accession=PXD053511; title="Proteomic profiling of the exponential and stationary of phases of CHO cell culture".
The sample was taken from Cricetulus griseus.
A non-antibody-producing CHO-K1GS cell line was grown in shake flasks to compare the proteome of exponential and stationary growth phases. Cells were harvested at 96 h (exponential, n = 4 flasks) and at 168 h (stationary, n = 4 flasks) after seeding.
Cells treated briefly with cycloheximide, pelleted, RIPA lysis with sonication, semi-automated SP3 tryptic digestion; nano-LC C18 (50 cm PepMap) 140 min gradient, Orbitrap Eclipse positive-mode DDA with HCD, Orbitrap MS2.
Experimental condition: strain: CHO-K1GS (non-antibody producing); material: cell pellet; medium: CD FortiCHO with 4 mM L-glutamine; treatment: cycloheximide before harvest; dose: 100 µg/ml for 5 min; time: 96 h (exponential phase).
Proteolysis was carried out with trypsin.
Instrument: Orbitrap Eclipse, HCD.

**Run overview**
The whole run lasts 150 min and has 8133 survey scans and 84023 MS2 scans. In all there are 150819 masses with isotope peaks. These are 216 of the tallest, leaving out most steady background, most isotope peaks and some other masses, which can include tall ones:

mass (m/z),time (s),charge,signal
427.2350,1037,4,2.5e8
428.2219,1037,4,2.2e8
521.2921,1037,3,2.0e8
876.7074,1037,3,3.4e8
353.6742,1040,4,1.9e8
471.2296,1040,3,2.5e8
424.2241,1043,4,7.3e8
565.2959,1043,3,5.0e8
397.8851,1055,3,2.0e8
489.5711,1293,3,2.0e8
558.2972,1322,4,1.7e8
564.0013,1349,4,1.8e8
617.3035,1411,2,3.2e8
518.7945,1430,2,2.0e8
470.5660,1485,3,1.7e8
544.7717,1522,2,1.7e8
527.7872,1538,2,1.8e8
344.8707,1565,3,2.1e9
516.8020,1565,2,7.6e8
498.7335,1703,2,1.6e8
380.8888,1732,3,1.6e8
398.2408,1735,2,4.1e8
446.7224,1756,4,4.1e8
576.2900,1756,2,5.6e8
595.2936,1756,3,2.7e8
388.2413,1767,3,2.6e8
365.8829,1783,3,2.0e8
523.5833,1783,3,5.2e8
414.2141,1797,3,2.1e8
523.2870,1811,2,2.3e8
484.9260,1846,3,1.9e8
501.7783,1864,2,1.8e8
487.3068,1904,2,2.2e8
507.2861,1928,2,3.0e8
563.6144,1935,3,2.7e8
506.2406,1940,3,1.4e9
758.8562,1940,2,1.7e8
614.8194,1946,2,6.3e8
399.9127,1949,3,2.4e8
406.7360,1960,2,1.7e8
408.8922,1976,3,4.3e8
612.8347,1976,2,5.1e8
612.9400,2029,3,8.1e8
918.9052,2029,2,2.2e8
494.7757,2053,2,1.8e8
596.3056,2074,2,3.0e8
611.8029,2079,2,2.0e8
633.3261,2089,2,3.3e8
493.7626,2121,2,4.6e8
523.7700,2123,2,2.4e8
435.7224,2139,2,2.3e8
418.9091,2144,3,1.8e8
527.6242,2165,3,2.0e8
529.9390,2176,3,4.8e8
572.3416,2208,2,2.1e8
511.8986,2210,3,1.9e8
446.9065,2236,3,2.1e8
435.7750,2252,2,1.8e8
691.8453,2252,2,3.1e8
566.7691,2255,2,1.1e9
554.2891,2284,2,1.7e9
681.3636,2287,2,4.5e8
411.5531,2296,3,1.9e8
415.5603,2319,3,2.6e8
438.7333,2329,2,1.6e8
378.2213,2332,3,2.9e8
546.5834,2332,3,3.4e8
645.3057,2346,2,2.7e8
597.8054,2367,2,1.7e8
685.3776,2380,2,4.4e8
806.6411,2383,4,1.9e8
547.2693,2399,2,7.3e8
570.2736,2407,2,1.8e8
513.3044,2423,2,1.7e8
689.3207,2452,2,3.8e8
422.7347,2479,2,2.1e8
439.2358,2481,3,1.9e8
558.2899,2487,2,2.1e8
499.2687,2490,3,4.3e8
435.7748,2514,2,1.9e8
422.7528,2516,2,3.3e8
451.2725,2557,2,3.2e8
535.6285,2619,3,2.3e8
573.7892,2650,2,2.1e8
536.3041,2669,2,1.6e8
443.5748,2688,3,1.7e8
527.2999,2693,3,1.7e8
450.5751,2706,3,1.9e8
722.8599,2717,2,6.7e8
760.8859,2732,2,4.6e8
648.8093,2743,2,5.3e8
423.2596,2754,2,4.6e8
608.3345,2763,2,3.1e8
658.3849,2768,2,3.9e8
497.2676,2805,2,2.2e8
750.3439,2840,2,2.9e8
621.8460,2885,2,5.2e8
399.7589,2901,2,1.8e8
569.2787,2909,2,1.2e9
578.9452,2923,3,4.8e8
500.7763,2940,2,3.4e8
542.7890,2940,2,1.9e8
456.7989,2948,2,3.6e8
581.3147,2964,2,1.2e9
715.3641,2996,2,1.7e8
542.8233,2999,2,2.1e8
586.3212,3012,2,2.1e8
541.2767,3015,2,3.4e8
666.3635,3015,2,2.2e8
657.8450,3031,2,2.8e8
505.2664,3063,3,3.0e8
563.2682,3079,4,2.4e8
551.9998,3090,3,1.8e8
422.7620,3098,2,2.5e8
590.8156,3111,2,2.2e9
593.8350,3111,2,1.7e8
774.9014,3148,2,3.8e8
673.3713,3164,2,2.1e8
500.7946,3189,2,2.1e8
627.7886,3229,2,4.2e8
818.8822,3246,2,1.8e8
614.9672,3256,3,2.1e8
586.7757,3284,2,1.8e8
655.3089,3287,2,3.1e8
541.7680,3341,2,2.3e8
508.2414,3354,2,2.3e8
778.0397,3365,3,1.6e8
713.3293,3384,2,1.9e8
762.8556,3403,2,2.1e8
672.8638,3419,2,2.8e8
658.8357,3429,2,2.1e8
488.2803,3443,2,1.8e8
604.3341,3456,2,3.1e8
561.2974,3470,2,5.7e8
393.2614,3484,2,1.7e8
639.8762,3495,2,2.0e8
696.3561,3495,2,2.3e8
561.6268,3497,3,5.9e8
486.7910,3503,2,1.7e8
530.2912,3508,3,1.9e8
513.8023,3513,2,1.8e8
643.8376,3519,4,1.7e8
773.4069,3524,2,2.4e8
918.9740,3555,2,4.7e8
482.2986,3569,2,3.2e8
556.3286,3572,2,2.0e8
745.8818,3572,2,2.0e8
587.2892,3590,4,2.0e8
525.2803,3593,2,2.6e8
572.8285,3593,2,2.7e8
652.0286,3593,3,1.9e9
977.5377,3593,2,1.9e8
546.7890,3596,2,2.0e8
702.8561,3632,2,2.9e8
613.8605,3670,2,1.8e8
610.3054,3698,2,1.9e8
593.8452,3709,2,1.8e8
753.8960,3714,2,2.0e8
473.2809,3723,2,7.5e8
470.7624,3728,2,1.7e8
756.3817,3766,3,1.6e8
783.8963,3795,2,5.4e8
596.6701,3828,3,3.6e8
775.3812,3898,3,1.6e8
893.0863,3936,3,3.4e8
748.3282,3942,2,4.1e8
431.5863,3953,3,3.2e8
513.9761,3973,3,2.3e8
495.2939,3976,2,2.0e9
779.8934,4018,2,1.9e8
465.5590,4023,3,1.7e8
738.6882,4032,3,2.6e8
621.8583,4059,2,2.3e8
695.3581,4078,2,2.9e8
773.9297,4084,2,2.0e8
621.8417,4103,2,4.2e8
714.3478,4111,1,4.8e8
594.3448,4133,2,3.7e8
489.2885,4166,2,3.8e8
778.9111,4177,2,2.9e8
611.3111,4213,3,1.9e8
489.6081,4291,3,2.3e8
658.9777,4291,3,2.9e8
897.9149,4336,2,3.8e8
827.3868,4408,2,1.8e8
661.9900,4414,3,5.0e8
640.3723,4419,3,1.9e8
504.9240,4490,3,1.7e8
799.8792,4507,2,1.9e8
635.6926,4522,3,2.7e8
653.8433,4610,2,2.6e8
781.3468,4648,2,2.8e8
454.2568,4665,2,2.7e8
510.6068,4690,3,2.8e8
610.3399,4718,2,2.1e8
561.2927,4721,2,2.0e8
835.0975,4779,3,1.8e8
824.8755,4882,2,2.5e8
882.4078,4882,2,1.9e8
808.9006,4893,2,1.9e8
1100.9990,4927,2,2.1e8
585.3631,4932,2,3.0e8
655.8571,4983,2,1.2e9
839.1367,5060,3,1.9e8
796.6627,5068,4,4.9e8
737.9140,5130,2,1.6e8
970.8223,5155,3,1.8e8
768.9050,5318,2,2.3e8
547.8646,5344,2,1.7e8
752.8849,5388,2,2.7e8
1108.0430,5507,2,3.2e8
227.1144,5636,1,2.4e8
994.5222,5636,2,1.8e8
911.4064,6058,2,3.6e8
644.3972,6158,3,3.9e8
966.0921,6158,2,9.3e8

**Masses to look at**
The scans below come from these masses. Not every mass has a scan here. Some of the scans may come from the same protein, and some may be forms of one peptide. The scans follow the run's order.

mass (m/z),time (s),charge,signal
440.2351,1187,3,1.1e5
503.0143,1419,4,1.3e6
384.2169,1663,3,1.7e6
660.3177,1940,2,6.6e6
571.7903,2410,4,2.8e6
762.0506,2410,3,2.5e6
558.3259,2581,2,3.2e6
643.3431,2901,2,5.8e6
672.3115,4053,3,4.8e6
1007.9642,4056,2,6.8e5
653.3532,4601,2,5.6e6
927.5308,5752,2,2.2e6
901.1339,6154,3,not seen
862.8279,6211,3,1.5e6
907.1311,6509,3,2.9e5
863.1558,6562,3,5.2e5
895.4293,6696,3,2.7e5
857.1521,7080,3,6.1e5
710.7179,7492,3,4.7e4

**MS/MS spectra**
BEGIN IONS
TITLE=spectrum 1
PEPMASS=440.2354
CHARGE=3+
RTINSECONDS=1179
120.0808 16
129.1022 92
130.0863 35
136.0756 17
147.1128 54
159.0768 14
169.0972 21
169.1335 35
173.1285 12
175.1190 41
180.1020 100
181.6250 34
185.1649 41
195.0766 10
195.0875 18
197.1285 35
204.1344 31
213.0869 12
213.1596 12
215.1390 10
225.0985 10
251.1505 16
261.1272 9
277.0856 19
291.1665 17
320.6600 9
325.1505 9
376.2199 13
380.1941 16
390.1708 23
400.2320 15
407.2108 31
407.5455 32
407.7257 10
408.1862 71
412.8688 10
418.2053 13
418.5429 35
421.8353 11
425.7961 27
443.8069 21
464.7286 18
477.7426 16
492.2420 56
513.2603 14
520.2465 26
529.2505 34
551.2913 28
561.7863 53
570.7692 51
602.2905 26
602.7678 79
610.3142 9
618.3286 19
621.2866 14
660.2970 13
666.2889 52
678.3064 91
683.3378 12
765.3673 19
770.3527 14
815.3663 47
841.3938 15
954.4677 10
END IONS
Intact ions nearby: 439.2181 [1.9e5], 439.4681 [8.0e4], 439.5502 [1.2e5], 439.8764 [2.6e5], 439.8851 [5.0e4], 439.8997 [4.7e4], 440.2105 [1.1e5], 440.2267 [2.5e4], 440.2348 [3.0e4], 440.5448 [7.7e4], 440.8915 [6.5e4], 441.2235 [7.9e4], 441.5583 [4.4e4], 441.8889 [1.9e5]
Shortlist:
1. VPPALASHQQDR	99%
Source protein: Pseudouridylate synthase 1 homolog (Pus1, A0A8C2MLU4)
Assigned peaks: y10^2 (561.79), y5-NH3 (666.29), y1 (175.12), b2 (197.13), a2 (169.13), y11^3 13C (407.55), y11^3 (407.21), y8^2 (477.74), y7 (841.39), y6 (770.35), y9^2 (513.26), y3 (418.21), y8 (954.47), y11^2 (610.31)

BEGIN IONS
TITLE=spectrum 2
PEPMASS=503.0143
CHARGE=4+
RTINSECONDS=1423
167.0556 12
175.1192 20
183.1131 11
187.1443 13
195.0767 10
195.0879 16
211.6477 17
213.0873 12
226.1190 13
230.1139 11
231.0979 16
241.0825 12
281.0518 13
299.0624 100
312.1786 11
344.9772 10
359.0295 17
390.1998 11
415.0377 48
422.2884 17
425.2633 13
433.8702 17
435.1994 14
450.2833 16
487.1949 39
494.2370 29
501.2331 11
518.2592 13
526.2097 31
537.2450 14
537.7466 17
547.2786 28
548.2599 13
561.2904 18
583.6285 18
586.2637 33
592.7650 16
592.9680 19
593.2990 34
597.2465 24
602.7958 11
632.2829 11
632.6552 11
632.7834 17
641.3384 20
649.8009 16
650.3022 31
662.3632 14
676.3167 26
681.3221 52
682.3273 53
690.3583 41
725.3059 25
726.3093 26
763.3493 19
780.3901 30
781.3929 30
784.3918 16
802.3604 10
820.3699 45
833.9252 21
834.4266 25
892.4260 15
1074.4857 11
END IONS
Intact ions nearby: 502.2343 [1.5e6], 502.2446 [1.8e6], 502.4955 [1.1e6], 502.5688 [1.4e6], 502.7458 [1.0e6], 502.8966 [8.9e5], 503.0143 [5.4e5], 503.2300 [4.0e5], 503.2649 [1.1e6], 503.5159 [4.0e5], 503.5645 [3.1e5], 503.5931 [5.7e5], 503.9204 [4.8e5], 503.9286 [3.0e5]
Shortlist:
1. ITQVDGHSSKEDTHTLLK	25%
Source protein: Eukaryotic translation elongation factor 1 epsilon-1 (EEF1E1, P70102), if the peptide is right
Assigned peaks: y15^2 13C (834.43), y15^2 (833.93), y14^2 (784.39), b10-H2O^2 (518.26), y3^2 (187.14), y17^3 (632.66)
Looks chimeric with: GHYEVTGSDDEAVK (3+, m/z 502.90): b2 (195.09), b4 (487.19), y5 (561.29), b5 (586.26), y6 (676.32), y7 (763.35), y8 (820.37)

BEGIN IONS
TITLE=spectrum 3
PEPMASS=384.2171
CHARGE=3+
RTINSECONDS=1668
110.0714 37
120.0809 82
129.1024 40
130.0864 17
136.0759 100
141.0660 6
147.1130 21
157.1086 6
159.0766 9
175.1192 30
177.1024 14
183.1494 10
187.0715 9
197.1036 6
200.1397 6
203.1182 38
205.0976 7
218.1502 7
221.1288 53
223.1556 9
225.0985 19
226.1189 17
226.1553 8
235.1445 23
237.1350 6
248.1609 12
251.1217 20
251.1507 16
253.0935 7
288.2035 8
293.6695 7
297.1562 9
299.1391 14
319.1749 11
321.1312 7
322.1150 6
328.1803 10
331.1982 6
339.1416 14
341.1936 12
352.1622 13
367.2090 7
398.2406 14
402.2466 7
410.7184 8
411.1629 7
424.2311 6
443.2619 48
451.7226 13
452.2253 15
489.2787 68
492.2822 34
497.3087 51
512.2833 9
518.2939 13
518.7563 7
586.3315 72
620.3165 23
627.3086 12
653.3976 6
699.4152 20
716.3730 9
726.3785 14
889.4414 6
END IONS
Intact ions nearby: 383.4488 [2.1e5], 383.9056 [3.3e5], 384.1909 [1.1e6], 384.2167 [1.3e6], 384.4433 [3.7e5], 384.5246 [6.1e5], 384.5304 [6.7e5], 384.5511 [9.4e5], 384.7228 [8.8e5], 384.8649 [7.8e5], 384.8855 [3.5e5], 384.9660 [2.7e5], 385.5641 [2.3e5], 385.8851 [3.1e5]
Shortlist:
1. INSHLPSNIR	99%
Source protein: Pseudouridylate synthase 1 homolog (Pus1, A0A8C2MLU4)
Assigned peaks: y5 (586.33), y4 (489.28), H immonium (110.07), y1 (175.12), y6 (699.42), b4 (452.23), internal NSH (339.14), b3-H2O (297.16), y2 (288.20), y3 (402.25), internal NSH-H2O (321.13), y5^2 (293.67), a4 (424.23), y1-H2O (157.11), a2 (200.14)

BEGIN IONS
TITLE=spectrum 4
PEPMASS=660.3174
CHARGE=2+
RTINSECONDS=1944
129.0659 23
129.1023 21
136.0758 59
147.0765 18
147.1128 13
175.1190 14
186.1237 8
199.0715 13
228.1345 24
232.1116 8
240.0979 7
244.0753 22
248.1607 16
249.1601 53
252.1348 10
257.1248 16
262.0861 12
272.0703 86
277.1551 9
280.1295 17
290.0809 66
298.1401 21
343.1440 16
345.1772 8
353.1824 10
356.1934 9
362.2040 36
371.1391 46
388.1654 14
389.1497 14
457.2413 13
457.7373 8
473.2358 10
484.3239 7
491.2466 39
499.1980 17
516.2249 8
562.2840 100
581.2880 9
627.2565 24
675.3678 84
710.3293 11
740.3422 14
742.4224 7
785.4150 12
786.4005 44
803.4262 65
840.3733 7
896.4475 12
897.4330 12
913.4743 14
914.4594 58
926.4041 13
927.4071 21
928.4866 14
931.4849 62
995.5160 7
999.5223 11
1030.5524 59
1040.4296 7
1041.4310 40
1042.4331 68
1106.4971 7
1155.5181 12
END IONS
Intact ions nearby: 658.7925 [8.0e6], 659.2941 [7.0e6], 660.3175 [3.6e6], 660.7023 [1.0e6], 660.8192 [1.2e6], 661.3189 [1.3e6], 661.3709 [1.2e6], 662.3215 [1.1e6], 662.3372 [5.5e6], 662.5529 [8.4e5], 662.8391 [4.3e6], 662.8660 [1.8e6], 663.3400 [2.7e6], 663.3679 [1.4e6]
Shortlist:
1. EC(cam)VQQLAENTK	99%
Source protein: Serine palmitoyltransferase 2 (SPTLC2, O54694)
Assigned peaks: y5 (562.28), b2-H2O (272.07), y6 (675.37), b2 (290.08), y7 (803.43), y8 (931.48), y9 (1030.55), y8-NH3 (914.46), b3-H2O (371.14), y7-NH3 (786.40), y4 (491.25), y3 (362.20), b5-H2O (627.26), internal VQ (228.13), y1-H2O (129.10), b4-H2O (499.20), internal QQ (257.12), y2 (248.16), b3 (389.15), b6-H2O (740.34), internal C(cam)VQ (388.17), y8-H2O (913.47), y1 (147.11), y8-H2O^2 (457.24), y7-H2O (785.42), b10-H2O (1155.52), a2 (262.09), y4-H2O (473.24), internal VQQ (356.19), y3-NH3 (345.18), y8-NH3^2 (457.74), internal C(cam)VQQ (516.22)

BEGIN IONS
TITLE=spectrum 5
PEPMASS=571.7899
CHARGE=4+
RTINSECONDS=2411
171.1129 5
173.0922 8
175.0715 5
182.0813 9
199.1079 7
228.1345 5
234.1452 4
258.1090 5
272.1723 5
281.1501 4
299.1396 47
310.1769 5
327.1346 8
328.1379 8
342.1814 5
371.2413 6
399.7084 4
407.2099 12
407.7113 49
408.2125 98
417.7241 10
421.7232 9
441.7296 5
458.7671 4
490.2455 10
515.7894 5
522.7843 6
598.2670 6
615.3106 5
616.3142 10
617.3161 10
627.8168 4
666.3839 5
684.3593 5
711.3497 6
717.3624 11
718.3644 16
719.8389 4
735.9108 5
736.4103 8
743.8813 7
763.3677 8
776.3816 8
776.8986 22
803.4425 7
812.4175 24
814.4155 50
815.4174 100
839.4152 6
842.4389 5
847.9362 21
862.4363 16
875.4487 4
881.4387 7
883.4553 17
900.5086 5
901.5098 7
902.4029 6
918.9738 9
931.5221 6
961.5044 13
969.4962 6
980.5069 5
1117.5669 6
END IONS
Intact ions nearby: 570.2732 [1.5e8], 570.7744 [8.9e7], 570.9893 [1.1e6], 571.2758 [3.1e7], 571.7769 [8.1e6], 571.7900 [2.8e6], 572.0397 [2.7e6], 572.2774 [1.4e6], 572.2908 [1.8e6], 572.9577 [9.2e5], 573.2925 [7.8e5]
Shortlist:
1. SSTATAAAAGQIHHVTENGGLYK	99%
Source protein: Serine palmitoyltransferase 2 (SPTLC2, O54694)
Assigned peaks: y15^2 (812.42), y14^2 (776.90), y16^2 (847.94), y17^2 (883.46), y18^2 (918.97), y7-NH3 (763.37), b16-H2O^2 (743.88), y8 (881.44), y16-NH3^2 (839.42), y19^2 (969.50), y10 (1117.57), b2 (175.07), b3-H2O (258.11), y9 (980.51), y2 (310.18), y12^2 (684.36), y11^2 (627.82)

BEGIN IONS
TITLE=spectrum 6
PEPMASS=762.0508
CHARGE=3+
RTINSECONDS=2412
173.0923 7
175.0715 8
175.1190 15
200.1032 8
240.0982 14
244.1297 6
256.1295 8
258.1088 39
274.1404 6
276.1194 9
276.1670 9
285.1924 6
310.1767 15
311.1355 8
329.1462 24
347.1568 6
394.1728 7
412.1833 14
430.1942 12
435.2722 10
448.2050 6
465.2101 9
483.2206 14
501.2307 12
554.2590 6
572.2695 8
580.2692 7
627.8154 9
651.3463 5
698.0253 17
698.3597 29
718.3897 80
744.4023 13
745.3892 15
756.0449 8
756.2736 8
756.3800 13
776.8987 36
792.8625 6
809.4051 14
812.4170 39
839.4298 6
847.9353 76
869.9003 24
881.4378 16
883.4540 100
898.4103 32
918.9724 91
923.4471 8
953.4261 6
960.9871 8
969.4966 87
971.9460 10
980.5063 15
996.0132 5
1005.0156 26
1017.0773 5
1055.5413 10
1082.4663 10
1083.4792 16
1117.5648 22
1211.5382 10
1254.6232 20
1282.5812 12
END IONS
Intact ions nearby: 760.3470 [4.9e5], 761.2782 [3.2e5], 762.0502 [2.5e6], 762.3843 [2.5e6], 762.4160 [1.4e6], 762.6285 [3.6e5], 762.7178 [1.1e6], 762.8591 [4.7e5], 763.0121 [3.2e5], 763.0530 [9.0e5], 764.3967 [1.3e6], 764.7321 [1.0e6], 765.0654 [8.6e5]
The same neutral mass as scan 5, at another charge and at about the same time. Shared peaks include that scan's y10, y11^2, y14^2, y15^2, y16^2, y17^2, y18^2 and y19^2.
Shortlist:
1. SSTATAAAAGQIHHVTENGGLYK	99%
Source protein: Serine palmitoyltransferase 2 (SPTLC2, O54694)
Assigned peaks: y17^2 (883.45), y18^2 (918.97), y19^2 (969.50), y16^2 (847.94), y15^2 (812.42), b3-H2O (258.11), y14^2 (776.90), y20^2 (1005.02), b4-H2O (329.15), y10 (1117.56), y11 (1254.62), y8 (881.44), y2 (310.18), y9 (980.51), p-NH3^3 (756.38), b6-H2O (501.23), b5-H2O (430.19), y21^2 (1055.54), b3 (276.12), y11^2 (627.82), y19-NH3^2 (960.99), b7-H2O (572.27), b2 (175.07), p-H2O^3 (756.04), internal TAT-H2O (256.13), internal TA (173.09), b4 (347.16), internal TAT (274.14), y16-NH3^2 (839.43), internal ATA (244.13), b5 (448.21), y6 (651.35), y20-H2O^2 (996.01)
Looks chimeric with: AGALQC(cam)NPSDVYTK (2+, m/z 762.36): b3 (200.10), y7 (809.41), y8 (923.45), y9 (1083.48), y10 (1211.54)

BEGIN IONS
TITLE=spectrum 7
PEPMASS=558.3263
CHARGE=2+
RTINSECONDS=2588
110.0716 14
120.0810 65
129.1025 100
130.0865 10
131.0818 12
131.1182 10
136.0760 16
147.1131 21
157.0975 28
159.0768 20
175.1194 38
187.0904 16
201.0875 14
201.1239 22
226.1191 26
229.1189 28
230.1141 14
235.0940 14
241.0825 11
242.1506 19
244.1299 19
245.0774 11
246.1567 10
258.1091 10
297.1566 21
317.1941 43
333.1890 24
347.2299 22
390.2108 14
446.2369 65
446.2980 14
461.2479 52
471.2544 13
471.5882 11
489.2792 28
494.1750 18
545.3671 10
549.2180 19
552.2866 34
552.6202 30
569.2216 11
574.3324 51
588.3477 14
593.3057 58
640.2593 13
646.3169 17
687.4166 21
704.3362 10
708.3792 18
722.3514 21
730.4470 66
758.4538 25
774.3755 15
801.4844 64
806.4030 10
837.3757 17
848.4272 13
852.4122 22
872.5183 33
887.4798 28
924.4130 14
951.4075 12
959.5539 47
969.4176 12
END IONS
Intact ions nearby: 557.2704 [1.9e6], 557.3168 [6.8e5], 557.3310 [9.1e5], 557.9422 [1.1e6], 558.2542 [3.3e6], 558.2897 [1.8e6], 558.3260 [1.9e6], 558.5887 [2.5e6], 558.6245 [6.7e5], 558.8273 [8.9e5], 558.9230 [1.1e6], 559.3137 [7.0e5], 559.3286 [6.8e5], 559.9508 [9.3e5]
Shortlist:
1. GVSAAGQVVSLK	99%
Source protein: Pseudouridylate synthase 1 homolog (Pus1, A0A8C2MLU4)
Assigned peaks: a2 (129.10), y7 (730.45), y8 (801.48), y10 (959.55), y9 (872.52), b2 (157.10), b3-H2O (226.12), y3 (347.23), b4-H2O (297.16), y1 (147.11), b3 (244.13), internal SAA (230.11), y4 (446.30), y5 (545.37), y1-NH3 (130.09)
Looks chimeric with: DKFQETSDEFEAAR (3+, m/z 558.25): y1 (175.12), y2 (246.16), y3 (317.19), y4 (446.24), y5 (593.31), y6 (722.35), y7 (837.38), y8 (924.41), b8 (951.41)

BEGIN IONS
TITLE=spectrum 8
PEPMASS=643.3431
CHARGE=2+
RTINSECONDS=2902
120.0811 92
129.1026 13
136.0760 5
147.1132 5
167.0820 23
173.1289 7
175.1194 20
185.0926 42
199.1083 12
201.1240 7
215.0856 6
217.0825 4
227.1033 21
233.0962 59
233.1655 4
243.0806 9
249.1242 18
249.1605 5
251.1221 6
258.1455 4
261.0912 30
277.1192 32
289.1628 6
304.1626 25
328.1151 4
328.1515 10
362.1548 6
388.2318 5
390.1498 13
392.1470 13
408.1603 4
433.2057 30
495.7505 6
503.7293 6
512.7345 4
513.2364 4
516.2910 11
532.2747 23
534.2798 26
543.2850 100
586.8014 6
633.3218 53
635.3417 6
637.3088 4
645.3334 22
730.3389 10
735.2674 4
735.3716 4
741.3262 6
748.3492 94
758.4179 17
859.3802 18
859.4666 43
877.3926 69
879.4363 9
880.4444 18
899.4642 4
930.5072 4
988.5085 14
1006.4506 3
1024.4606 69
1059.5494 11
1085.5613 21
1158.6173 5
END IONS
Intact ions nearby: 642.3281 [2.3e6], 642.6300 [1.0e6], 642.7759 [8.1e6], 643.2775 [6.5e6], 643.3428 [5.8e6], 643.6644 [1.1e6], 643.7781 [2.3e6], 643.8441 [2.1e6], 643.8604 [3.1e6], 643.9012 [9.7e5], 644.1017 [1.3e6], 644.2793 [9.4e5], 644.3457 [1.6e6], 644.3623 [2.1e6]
Shortlist:
1. LSPETLEQVNR	99%
Source protein: Pseudouridylate synthase 1 homolog (Pus1, A0A8C2MLU4)
Assigned peaks: y9^2 (543.29), y7 (859.47), y9-H2O^2 (534.28), y5 (645.33), y9 (1085.56), y1 (175.12), b8-H2O (880.44), y6 (758.42), y8 (988.51), y4 (516.29), internal PET (328.15), b2 (201.12), a2 (173.13), y10^2 (586.80), y2 (289.16), y3 (388.23)
Looks chimeric with: EMFEDTVEER (2+, m/z 642.78): b2 (261.09), y2 (304.16), b3 (408.16), y3 (433.21), y4 (532.27), y5 (633.32), y6 (748.35), y7 (877.39), y8 (1024.46)

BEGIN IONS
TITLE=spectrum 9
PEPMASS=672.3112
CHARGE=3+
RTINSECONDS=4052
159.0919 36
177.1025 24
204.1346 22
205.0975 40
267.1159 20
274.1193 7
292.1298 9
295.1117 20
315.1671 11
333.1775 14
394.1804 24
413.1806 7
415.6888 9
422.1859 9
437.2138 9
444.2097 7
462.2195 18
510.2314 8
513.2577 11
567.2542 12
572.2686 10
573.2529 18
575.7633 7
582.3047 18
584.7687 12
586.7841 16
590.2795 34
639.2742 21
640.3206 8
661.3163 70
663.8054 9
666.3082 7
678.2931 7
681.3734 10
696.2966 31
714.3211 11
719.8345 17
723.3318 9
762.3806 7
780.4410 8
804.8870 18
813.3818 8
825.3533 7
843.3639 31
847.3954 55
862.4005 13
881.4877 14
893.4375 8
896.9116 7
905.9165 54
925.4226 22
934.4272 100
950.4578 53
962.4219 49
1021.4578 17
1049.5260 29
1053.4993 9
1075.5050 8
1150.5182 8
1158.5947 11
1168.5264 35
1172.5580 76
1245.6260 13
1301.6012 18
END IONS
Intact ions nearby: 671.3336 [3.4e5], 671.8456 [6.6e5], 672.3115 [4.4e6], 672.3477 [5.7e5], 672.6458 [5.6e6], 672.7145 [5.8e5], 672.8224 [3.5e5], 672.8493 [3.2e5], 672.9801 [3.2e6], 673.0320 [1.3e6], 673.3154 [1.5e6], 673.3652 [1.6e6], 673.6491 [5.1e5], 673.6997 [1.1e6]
Shortlist:
1. FGSDGLHEPLDWAQEEGK	99%
Source protein: Pseudouridylate synthase 1 homolog (Pus1, A0A8C2MLU4)
Assigned peaks: y17^2 (934.43), y10 (1172.56), y6 (661.32), y7 (847.40), y16^2 (905.92), y8 (962.42), b2 (205.10), W immonium (159.09), b11 (1168.53), y5 (590.28), b8 (843.36), a2 (177.10), y2 (204.13), y17-H2O^2 (925.42), y5-NH3 (573.25), y4 (462.22), y14^2 (804.89), y11 (1301.60), y12^2 (719.83), y10^2 (586.78), y3 (333.18), y15^2 (862.40), b11^2 (584.77), y3-H2O (315.17), b7 (714.32), y5-H2O (572.27), b10 (1053.50), internal GLHE (437.21), b3 (292.13), b8^2 (422.19), y7-NH3^2 (415.69), b11-H2O (1150.52), y9 (1075.51), y4-H2O (444.21), b8-H2O^2 (413.18), b8-H2O (825.35), b11-H2O^2 (575.76), y16-H2O^2 (896.91), b3-H2O (274.12), p-H2O^3 (666.31)

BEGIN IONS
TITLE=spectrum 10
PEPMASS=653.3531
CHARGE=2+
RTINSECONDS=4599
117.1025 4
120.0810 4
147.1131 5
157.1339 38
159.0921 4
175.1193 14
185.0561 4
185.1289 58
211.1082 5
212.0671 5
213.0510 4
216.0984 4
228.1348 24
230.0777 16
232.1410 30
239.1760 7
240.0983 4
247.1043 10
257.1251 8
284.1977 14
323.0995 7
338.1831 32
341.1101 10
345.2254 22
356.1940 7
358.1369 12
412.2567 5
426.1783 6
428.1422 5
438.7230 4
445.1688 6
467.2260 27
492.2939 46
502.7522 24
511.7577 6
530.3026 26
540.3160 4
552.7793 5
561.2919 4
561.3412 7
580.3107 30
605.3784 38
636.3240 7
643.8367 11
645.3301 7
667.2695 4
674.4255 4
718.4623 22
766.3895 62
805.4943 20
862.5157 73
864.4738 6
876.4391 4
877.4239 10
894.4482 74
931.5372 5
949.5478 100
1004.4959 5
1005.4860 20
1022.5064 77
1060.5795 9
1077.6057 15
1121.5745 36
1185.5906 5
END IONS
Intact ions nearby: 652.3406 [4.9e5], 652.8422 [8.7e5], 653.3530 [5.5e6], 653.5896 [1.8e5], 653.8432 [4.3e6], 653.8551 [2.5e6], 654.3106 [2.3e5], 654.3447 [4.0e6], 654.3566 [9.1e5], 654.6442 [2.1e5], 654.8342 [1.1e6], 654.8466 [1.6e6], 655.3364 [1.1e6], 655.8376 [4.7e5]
Shortlist:
1. ALVQQWLEYR	99%
Source protein: Eukaryotic translation elongation factor 1 epsilon-1 (EEF1E1, P70102)
Assigned peaks: y7 (1022.51), y6 (894.45), y5 (766.39), b2 (185.13), a2 (157.13), y8 (1121.57), y2 (338.18), y4 (580.31), y3 (467.23), internal VQ (228.13), y7-H2O^2 (502.75), y7-NH3 (1005.49), b3 (284.20), y1 (175.12), y6-NH3 (877.42), internal QQ (257.13), internal VQQ (356.19), y7^2 (511.76), b4 (412.26), y8-NH3^2 (552.78), y7-H2O (1004.50), b5 (540.32), y6-H2O (876.44), y8^2 (561.29), y6-H2O^2 (438.72), W immonium (159.09)
Looks chimeric with: DNQSGSLLFIGR (2+, m/z 653.84): b2 (230.08), y2 (232.14), y3 (345.23), b3 (358.14), b4 (445.17), y4 (492.29), y5 (605.38), y6 (718.46), y7 (805.49), y8 (862.52), y9 (949.55), y10 (1077.61)

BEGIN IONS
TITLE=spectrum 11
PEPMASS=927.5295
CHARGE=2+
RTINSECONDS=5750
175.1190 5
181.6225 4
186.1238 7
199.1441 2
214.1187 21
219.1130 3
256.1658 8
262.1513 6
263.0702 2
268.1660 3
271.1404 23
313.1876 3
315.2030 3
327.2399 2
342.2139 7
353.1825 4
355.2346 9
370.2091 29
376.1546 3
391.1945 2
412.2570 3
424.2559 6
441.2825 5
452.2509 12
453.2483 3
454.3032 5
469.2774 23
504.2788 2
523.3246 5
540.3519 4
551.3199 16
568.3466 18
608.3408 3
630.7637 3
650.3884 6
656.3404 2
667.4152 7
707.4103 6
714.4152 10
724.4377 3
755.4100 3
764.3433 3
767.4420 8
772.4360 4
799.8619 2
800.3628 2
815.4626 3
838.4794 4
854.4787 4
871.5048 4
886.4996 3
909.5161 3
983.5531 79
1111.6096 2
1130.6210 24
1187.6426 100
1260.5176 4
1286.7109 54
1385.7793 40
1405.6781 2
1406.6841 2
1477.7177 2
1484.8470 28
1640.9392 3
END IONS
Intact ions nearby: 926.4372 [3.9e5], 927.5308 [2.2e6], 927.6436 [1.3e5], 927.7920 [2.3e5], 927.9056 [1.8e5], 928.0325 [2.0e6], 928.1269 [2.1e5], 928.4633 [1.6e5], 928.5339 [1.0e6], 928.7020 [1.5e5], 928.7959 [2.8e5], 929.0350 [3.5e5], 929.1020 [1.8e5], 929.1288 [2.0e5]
Shortlist:
1. NVGVVVVGFPATPIIESR	99%
Source protein: Serine palmitoyltransferase 2 (SPTLC2, O54694)
Assigned peaks: y11 (1187.64), y9 (983.55), y12 (1286.71), y13 (1385.78), b4 (370.21), y14 (1484.85), y10 (1130.62), b5 (469.28), b3 (271.14), b2 (214.12), b6 (568.35), b6-NH3 (551.32), b5-NH3 (452.25), y6 (714.42), internal VGVV (355.23), internal VGV (256.17), a4 (342.21), b7 (667.42), a2 (186.12), b7-NH3 (650.39), y2 (262.15), b8-NH3 (707.41), a5 (441.28), y1 (175.12), b4-NH3 (353.18), a6 (540.35), b9 (871.50), b9-NH3 (854.48), b8 (724.44), y8 (886.50), y7 (815.46), y16 (1640.94), internal VV (199.14), y3 (391.19), y4 (504.28)

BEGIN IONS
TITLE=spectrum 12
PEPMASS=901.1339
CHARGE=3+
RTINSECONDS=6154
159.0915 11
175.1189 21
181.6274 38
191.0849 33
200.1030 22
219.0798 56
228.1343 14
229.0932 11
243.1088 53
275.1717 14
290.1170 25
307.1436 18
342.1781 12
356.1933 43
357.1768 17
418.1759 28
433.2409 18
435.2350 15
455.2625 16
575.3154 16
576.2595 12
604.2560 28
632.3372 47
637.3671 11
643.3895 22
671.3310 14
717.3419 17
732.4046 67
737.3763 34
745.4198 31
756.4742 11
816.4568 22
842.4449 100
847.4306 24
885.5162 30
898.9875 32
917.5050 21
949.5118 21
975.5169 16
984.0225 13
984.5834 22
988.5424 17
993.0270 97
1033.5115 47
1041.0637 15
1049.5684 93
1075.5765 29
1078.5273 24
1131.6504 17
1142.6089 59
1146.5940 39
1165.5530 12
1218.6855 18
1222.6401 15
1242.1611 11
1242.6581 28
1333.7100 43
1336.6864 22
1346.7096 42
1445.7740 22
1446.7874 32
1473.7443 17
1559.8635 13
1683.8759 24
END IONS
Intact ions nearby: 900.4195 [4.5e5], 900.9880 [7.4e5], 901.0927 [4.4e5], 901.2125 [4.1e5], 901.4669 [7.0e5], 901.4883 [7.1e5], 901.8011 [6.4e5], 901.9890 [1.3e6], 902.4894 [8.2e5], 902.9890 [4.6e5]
Shortlist:
1. SMAQWLSTLPIHNFSATALGAAGTGAK	99%
Source protein: Pseudouridylate synthase 1 homolog (Pus1, A0A8C2MLU4)
Assigned peaks: y18^2 (842.44), y21^2 (993.03), y22^2 (1049.57), y23^2 (1142.61), b2 (219.08), y8 (632.34), y16^2 (737.38), a2 (191.08), y19^2 (898.99), y9 (745.42), y13 (1075.58), b4 (418.18), y25^2 13C (1242.66), b5 (604.26), b3 (290.12), y18 (1683.88), internal AQ (200.10), y15 (1336.69), y10 (816.46), y20^2 (949.51), y11 (917.51), y5 (433.24), y12 (988.54), b6 (717.34), y16 (1473.74), y7 (575.32), y14 (1222.64), y22-NH3^2 (1041.06), y3 (275.17), y21-H2O^2 (984.02), a5 (576.26), W immonium (159.09), y25^2 (1242.16)
Looks chimeric with: NQIVSLLWDPVTPYR (2+, m/z 900.99): y1 (175.12), b2 (243.11), b3 (356.19), y3 (435.24), b4 (455.26), y6 (732.40), y7 (847.43), y8 (1033.51), y9 (1146.59), y11 (1346.71), y12 (1445.77)

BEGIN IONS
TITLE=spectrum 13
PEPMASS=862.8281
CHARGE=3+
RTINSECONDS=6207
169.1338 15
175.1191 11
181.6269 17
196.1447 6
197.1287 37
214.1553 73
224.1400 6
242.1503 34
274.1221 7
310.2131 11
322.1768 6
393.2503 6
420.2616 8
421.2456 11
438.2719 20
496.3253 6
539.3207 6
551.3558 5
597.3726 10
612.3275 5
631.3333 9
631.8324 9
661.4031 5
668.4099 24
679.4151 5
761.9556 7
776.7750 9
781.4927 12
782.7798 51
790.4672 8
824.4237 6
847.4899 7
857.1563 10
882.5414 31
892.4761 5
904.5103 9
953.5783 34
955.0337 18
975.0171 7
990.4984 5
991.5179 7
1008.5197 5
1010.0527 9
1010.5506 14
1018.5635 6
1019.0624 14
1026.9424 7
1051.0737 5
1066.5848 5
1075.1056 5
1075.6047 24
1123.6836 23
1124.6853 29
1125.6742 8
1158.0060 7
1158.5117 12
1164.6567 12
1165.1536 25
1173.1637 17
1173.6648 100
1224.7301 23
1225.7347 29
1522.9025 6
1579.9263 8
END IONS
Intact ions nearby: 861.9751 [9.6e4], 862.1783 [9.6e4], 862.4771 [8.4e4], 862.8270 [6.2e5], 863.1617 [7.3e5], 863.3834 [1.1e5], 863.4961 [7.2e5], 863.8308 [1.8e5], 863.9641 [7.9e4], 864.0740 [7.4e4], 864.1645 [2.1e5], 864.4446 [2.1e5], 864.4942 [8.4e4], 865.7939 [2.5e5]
Shortlist:
1. QIPVLQTNNGPSLTGLATIATHLVK	99%
Source protein: Eukaryotic translation elongation factor 1 epsilon-1 (EEF1E1, P70102)
Assigned peaks: a2 (214.16), internal PV (197.13), b2 (242.15), y9 (953.58), y8 (882.54), y12 13C (1225.73), y11 13C (1124.69), y23-NH3^2 13C (1165.15), y6 (668.41), y12 (1224.73), y11 (1123.68), b4 (438.27), y23^2 (1173.16), internal PV-CO (169.13), y20-NH3^2 13C (1010.55), y23-NH3^2 (1164.66), y7 (781.49), b4-NH3 (421.25), internal IPV (310.21), y5 (597.37), p-NH3^3 (857.16), y20-NH3^2 (1010.05), b4-H2O (420.26), b9-NH3 (991.52), internal PVLQT (539.32), b2-H2O (224.14), y4 (496.33), y20^2 (1018.56), b3-NH3 (322.18), b6-H2O (661.40), y21^2 (1075.11), b6 (679.42), y21-NH3^2 (1066.58), b5 (551.36)

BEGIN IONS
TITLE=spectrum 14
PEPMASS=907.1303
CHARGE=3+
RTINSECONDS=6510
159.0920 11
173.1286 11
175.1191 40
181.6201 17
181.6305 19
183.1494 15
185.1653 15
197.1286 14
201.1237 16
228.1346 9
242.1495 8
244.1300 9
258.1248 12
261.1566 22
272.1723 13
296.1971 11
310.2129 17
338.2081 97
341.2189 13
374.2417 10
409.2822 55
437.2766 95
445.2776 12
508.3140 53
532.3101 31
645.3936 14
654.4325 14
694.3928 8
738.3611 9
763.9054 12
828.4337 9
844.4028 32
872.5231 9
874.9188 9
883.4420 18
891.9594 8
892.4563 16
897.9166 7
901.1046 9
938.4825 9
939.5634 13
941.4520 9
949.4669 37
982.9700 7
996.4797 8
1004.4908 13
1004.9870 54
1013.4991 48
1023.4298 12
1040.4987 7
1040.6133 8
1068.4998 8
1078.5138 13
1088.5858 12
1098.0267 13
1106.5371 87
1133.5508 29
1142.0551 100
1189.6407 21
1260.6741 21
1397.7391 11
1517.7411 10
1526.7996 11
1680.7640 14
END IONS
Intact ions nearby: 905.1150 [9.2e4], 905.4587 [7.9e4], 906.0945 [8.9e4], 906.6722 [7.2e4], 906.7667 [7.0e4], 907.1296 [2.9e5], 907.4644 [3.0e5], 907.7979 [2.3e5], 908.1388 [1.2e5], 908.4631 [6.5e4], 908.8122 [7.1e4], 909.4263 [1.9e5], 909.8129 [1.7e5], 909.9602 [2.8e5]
Shortlist:
1. (pyro)-QLLVAWQDQEGAHATTDNLISALNK	99%
Source protein: THO complex subunit 1 (H671_2g6398, A0A061IE71)
Assigned peaks: y21^2 (1142.06), b3 (338.21), b4 (437.28), y20^2 (1106.54), a4 (409.28), y19-NH3^2 (1004.99), b5 (508.31), y19^2 (1013.50), y18^2 (949.47), y5 (532.31), y21-NH3^2 (1133.55), y2 (261.16), y11 (1189.64), y12 (1260.67), y17-NH3^2 (883.44), a3 (310.21), y17^2 13C (892.46), internal IS (201.12), a2 (197.13), y6 (645.39), y20-NH3^2 (1098.03), internal NLI (341.22), y19-H2O^2 (1004.49), internal AW (258.12), y4 (445.28), y13 (1397.74), internal IS-CO (173.13), W immonium (159.09), y3 (374.24), internal NL (228.13), y8 (872.52), y2-NH3 (244.13), b6 (694.39), y17^2 (891.96)

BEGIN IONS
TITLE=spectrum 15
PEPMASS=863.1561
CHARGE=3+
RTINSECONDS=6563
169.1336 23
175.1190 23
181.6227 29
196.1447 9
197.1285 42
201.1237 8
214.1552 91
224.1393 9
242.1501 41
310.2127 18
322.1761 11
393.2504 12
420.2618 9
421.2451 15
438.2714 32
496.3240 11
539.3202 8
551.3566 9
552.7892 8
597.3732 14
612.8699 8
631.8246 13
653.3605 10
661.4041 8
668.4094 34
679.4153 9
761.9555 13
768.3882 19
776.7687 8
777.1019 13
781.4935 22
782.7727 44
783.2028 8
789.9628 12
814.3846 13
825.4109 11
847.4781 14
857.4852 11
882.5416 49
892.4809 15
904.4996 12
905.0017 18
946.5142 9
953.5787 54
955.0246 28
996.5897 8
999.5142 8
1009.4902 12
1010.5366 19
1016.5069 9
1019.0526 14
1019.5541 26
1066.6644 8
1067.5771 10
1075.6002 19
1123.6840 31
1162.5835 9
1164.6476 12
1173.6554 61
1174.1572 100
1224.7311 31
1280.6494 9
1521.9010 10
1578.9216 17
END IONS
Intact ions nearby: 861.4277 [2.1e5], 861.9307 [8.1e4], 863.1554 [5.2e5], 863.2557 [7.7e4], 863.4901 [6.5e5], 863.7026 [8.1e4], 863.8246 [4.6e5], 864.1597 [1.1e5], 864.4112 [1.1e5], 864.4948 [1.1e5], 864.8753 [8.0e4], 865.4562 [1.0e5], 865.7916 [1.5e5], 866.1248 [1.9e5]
Compared with scan 13, this peptide measures about 0.98 Da heavier. Recurring here: that scan's y4, y5, y6, y7, y8, y9, y11 and y12. Shifted by that mass, divided by the ion's charge: that scan's y20^2 to 1019.05, y21^2 to 1075.60, y23^2 to 1173.66.
Shortlist:
1. QIPVLQTNN(deam)GPSLTGLATIATHLVK	98%
Source protein: Eukaryotic translation elongation factor 1 epsilon-1 (EEF1E1, P70102)
Assigned peaks: y23^2 13C (1174.16), a2 (214.16), y23^2 (1173.66), y9 (953.58), y8 (882.54), y23^3 (782.77), internal PV (197.13), b2 (242.15), y6 (668.41), b4 (438.27), y12 (1224.73), y11 (1123.68), y19^2 (955.02), y20^2 13C (1019.55), internal PV-CO (169.13), y7 (781.49), y20-NH3^2 (1010.54), y21^2 (1075.60), y18^2 13C (905.00), internal IPV (310.21), y16 (1578.92), b4-NH3 (421.25), y17^2 (847.48), y5 (597.37), y20^2 (1019.05), y16^2 (789.96), y18^2 (904.50), y23-H2O^2 (1164.65), y4 (496.32), p-NH3^3 (857.49), b3-NH3 (322.18), internal PVLQTN (653.36), y15 (1521.90), b6 (679.42), b4-H2O (420.26), b5 (551.36), b2-H2O (224.14), y19-NH3^2 (946.51), internal SL (201.12), y10 (1066.66), b6-H2O (661.40), y12^2 (612.87), internal PVLQT (539.32)

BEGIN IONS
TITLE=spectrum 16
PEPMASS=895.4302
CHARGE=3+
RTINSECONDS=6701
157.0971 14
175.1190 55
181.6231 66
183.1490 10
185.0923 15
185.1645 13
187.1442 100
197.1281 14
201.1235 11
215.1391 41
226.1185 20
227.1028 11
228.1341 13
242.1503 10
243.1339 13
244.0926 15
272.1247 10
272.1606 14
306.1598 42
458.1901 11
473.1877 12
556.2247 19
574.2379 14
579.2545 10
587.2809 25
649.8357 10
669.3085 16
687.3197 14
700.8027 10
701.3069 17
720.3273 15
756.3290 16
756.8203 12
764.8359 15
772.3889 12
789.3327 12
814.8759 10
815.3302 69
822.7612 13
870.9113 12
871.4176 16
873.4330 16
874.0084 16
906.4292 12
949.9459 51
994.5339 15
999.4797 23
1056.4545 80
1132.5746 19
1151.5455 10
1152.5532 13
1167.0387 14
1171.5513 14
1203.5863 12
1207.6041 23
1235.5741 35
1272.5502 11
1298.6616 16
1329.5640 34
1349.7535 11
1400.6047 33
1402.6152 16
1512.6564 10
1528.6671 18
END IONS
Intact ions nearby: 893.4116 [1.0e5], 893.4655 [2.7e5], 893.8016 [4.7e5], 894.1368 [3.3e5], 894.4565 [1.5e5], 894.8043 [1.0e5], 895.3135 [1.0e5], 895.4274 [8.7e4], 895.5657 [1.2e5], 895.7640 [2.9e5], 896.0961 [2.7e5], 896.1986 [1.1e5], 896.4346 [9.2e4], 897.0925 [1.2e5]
Shortlist:
1. TIEDDLVSALVQAGCIPENHGTDMR	99%
Source protein: Pseudouridylate synthase 1 homolog (Pus1, A0A8C2MLU4)
Assigned peaks: a2 (187.14), y9 (1056.45), y1 (175.12), y18^2 (949.95), y2 (306.16), b2 (215.14), y23^2 (1235.57), y12 (1329.56), y13 (1400.60), y19^2 (999.48), b5-H2O (556.22), y14 (1528.67), y13^2 13C (701.31), b6-H2O (669.31), y16^2 13C (871.42), y14-NH3^2 (756.33), internal EN (244.09), y14^2 (764.84), b2-H2O (197.13), b6 (687.32), b5 (574.24), internal SAL (272.16), internal IE (243.13), internal VQ (228.13), y16^2 (870.91), internal IEDD (473.19), y17^2 (906.43), internal PE (227.10), y11 (1272.55), y5 (579.25), y13^2 (700.80)

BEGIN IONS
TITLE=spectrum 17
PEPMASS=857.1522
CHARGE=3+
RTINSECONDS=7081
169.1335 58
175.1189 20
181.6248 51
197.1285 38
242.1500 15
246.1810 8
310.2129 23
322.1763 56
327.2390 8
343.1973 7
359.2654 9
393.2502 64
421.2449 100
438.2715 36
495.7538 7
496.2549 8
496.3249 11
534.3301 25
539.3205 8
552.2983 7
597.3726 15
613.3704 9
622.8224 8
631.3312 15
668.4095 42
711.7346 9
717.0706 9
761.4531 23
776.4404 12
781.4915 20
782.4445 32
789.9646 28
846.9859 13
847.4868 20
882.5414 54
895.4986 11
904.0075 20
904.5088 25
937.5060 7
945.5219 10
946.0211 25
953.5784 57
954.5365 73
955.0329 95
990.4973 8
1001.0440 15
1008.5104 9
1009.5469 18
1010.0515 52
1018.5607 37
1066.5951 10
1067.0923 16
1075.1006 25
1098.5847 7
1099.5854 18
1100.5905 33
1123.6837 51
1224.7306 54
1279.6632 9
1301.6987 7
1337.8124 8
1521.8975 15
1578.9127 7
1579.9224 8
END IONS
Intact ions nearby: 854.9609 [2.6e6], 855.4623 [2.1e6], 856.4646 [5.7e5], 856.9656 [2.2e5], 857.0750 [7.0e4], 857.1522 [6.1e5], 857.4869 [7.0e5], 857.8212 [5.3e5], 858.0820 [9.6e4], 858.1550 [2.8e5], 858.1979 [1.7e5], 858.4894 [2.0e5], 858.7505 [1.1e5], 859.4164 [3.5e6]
Relative to scan 13, this peptide measures about 17.03 Da lighter. Shared peaks include scan 13's y6, y7, y8, y9, y11, y12, y20^2 and y21^2. Shifted by that mass: scan 13's b4 to 421.24, b5 to 534.33.
Shortlist:
1. (pyro)-QIPVLQTNNGPSLTGLATIATHLVK	99%
Source protein: Eukaryotic translation elongation factor 1 epsilon-1 (EEF1E1, P70102)
Assigned peaks: b4 (421.24), y19^2 13C (955.03), y19^2 (954.54), a4 (393.25), y9 (953.58), b3 (322.18), y12 (1224.73), y8 (882.54), y20-NH3^2 (1010.05), y11 (1123.68), y6 (668.41), a2 (197.13), y20^2 (1018.56), internal PVLQ (438.27), y23^3 (782.44), y16^2 (789.96), y19-NH3^2 (946.02), y21^2 (1075.10), y18^2 13C (904.51), b5 (534.33), internal IPV (310.21), y15^2 (761.45), y17^2 13C (847.49), y18^2 (904.01), y7 (781.49), y20-H2O^2 (1009.55), y21-NH3^2 13C (1067.09), internal LQ (242.15), y15 (1521.90), y5 (597.37), y17^2 (846.99), y18-NH3^2 (895.50), y4 (496.32), y19-H2O^2 (945.52), y21-NH3^2 (1066.60), y3 (359.27), y13 (1337.81), y2 (246.18), y16 13C (1579.92), internal PVLQT (539.32), y16 (1578.91), internal LQT (343.20)

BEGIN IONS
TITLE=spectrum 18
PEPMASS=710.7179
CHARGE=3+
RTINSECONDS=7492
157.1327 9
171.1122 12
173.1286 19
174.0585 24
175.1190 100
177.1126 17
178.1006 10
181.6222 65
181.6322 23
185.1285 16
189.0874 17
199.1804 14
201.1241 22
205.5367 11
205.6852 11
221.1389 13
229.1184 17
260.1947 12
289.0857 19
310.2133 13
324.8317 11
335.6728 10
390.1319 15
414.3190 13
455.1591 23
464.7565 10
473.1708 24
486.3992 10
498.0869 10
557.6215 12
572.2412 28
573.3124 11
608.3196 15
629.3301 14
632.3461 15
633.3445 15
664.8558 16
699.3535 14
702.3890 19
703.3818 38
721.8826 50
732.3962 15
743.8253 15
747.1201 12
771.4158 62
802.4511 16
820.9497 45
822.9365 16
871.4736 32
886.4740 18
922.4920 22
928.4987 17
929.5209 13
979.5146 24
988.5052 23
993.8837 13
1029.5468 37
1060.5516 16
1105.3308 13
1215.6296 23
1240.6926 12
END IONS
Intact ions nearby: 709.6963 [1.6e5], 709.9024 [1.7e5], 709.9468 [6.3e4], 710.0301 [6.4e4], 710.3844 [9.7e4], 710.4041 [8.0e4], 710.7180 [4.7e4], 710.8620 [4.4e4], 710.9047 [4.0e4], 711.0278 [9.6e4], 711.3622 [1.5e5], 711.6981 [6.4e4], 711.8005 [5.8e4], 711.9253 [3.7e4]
Shortlist:
1. GILPC(cam)SVSSRSALTTLSPQR	30%
Source protein: Single-stranded DNA-binding protein 4 isoform X4 (Ssbp4, A0A9J7F6E3), if the peptide is right
Assigned peaks: y1 (175.12), b12 (1215.63), y13^2 (702.39), y7 (802.45), b13^2 (664.86), b12^2 (608.32), b2 (171.11)

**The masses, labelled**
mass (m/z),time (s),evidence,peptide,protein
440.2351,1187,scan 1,VPPALASHQQDR,Pus1
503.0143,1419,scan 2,ITQVDGHSSKEDTHTLLK (only a guess),"EEF1E1, if the peptide is right"
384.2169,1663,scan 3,INSHLPSNIR,Pus1
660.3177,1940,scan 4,EC(cam)VQQLAENTK,SPTLC2
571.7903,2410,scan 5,SSTATAAAAGQIHHVTENGGLYK,SPTLC2
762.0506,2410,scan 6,SSTATAAAAGQIHHVTENGGLYK,SPTLC2
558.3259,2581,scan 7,GVSAAGQVVSLK,Pus1
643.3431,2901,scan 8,LSPETLEQVNR,Pus1
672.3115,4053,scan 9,FGSDGLHEPLDWAQEEGK,Pus1
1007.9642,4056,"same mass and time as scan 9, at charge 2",FGSDGLHEPLDWAQEEGK,Pus1
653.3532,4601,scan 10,ALVQQWLEYR,EEF1E1
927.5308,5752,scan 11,NVGVVVVGFPATPIIESR,SPTLC2
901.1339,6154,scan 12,SMAQWLSTLPIHNFSATALGAAGTGAK,Pus1
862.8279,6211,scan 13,QIPVLQTNNGPSLTGLATIATHLVK,EEF1E1
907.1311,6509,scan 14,(pyro)-QLLVAWQDQEGAHATTDNLISALNK,THO complex subunit 1 (A0A061IE71)
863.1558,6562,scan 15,QIPVLQTNN(deam)GPSLTGLATIATHLVK,EEF1E1
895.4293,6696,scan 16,TIEDDLVSALVQAGCIPENHGTDMR,Pus1
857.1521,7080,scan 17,(pyro)-QIPVLQTNNGPSLTGLATIATHLVK,EEF1E1
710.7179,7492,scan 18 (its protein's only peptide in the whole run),GILPC(cam)SVSSRSALTTLSPQR (only a guess),"Ssbp4, if the peptide is right (rests on one peptide)"

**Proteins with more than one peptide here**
- Scans 1, 3, 7, 8, 9, 12 and 16: 7 peptides of Pseudouridylate synthase 1 homolog (Pus1, A0A8C2MLU4). These scans cover residues 36-47, 107-131, 157-168, 179-188, 233-243, 356-373 and 395-421 of its 436 residues.
- Scans 4, 5, 6 and 11: 3 peptides of Serine palmitoyltransferase 2 (SPTLC2, O54694). These scans cover residues 32-54, 435-445 and 488-505 of its 560 residues.
- Scans 10, 13, 15 and 17: 2 peptides of Eukaryotic translation elongation factor 1 epsilon-1 (EEF1E1, P70102). These scans cover residues 29-53 and 69-78 of its 174 residues. Scan 2 may belong here too.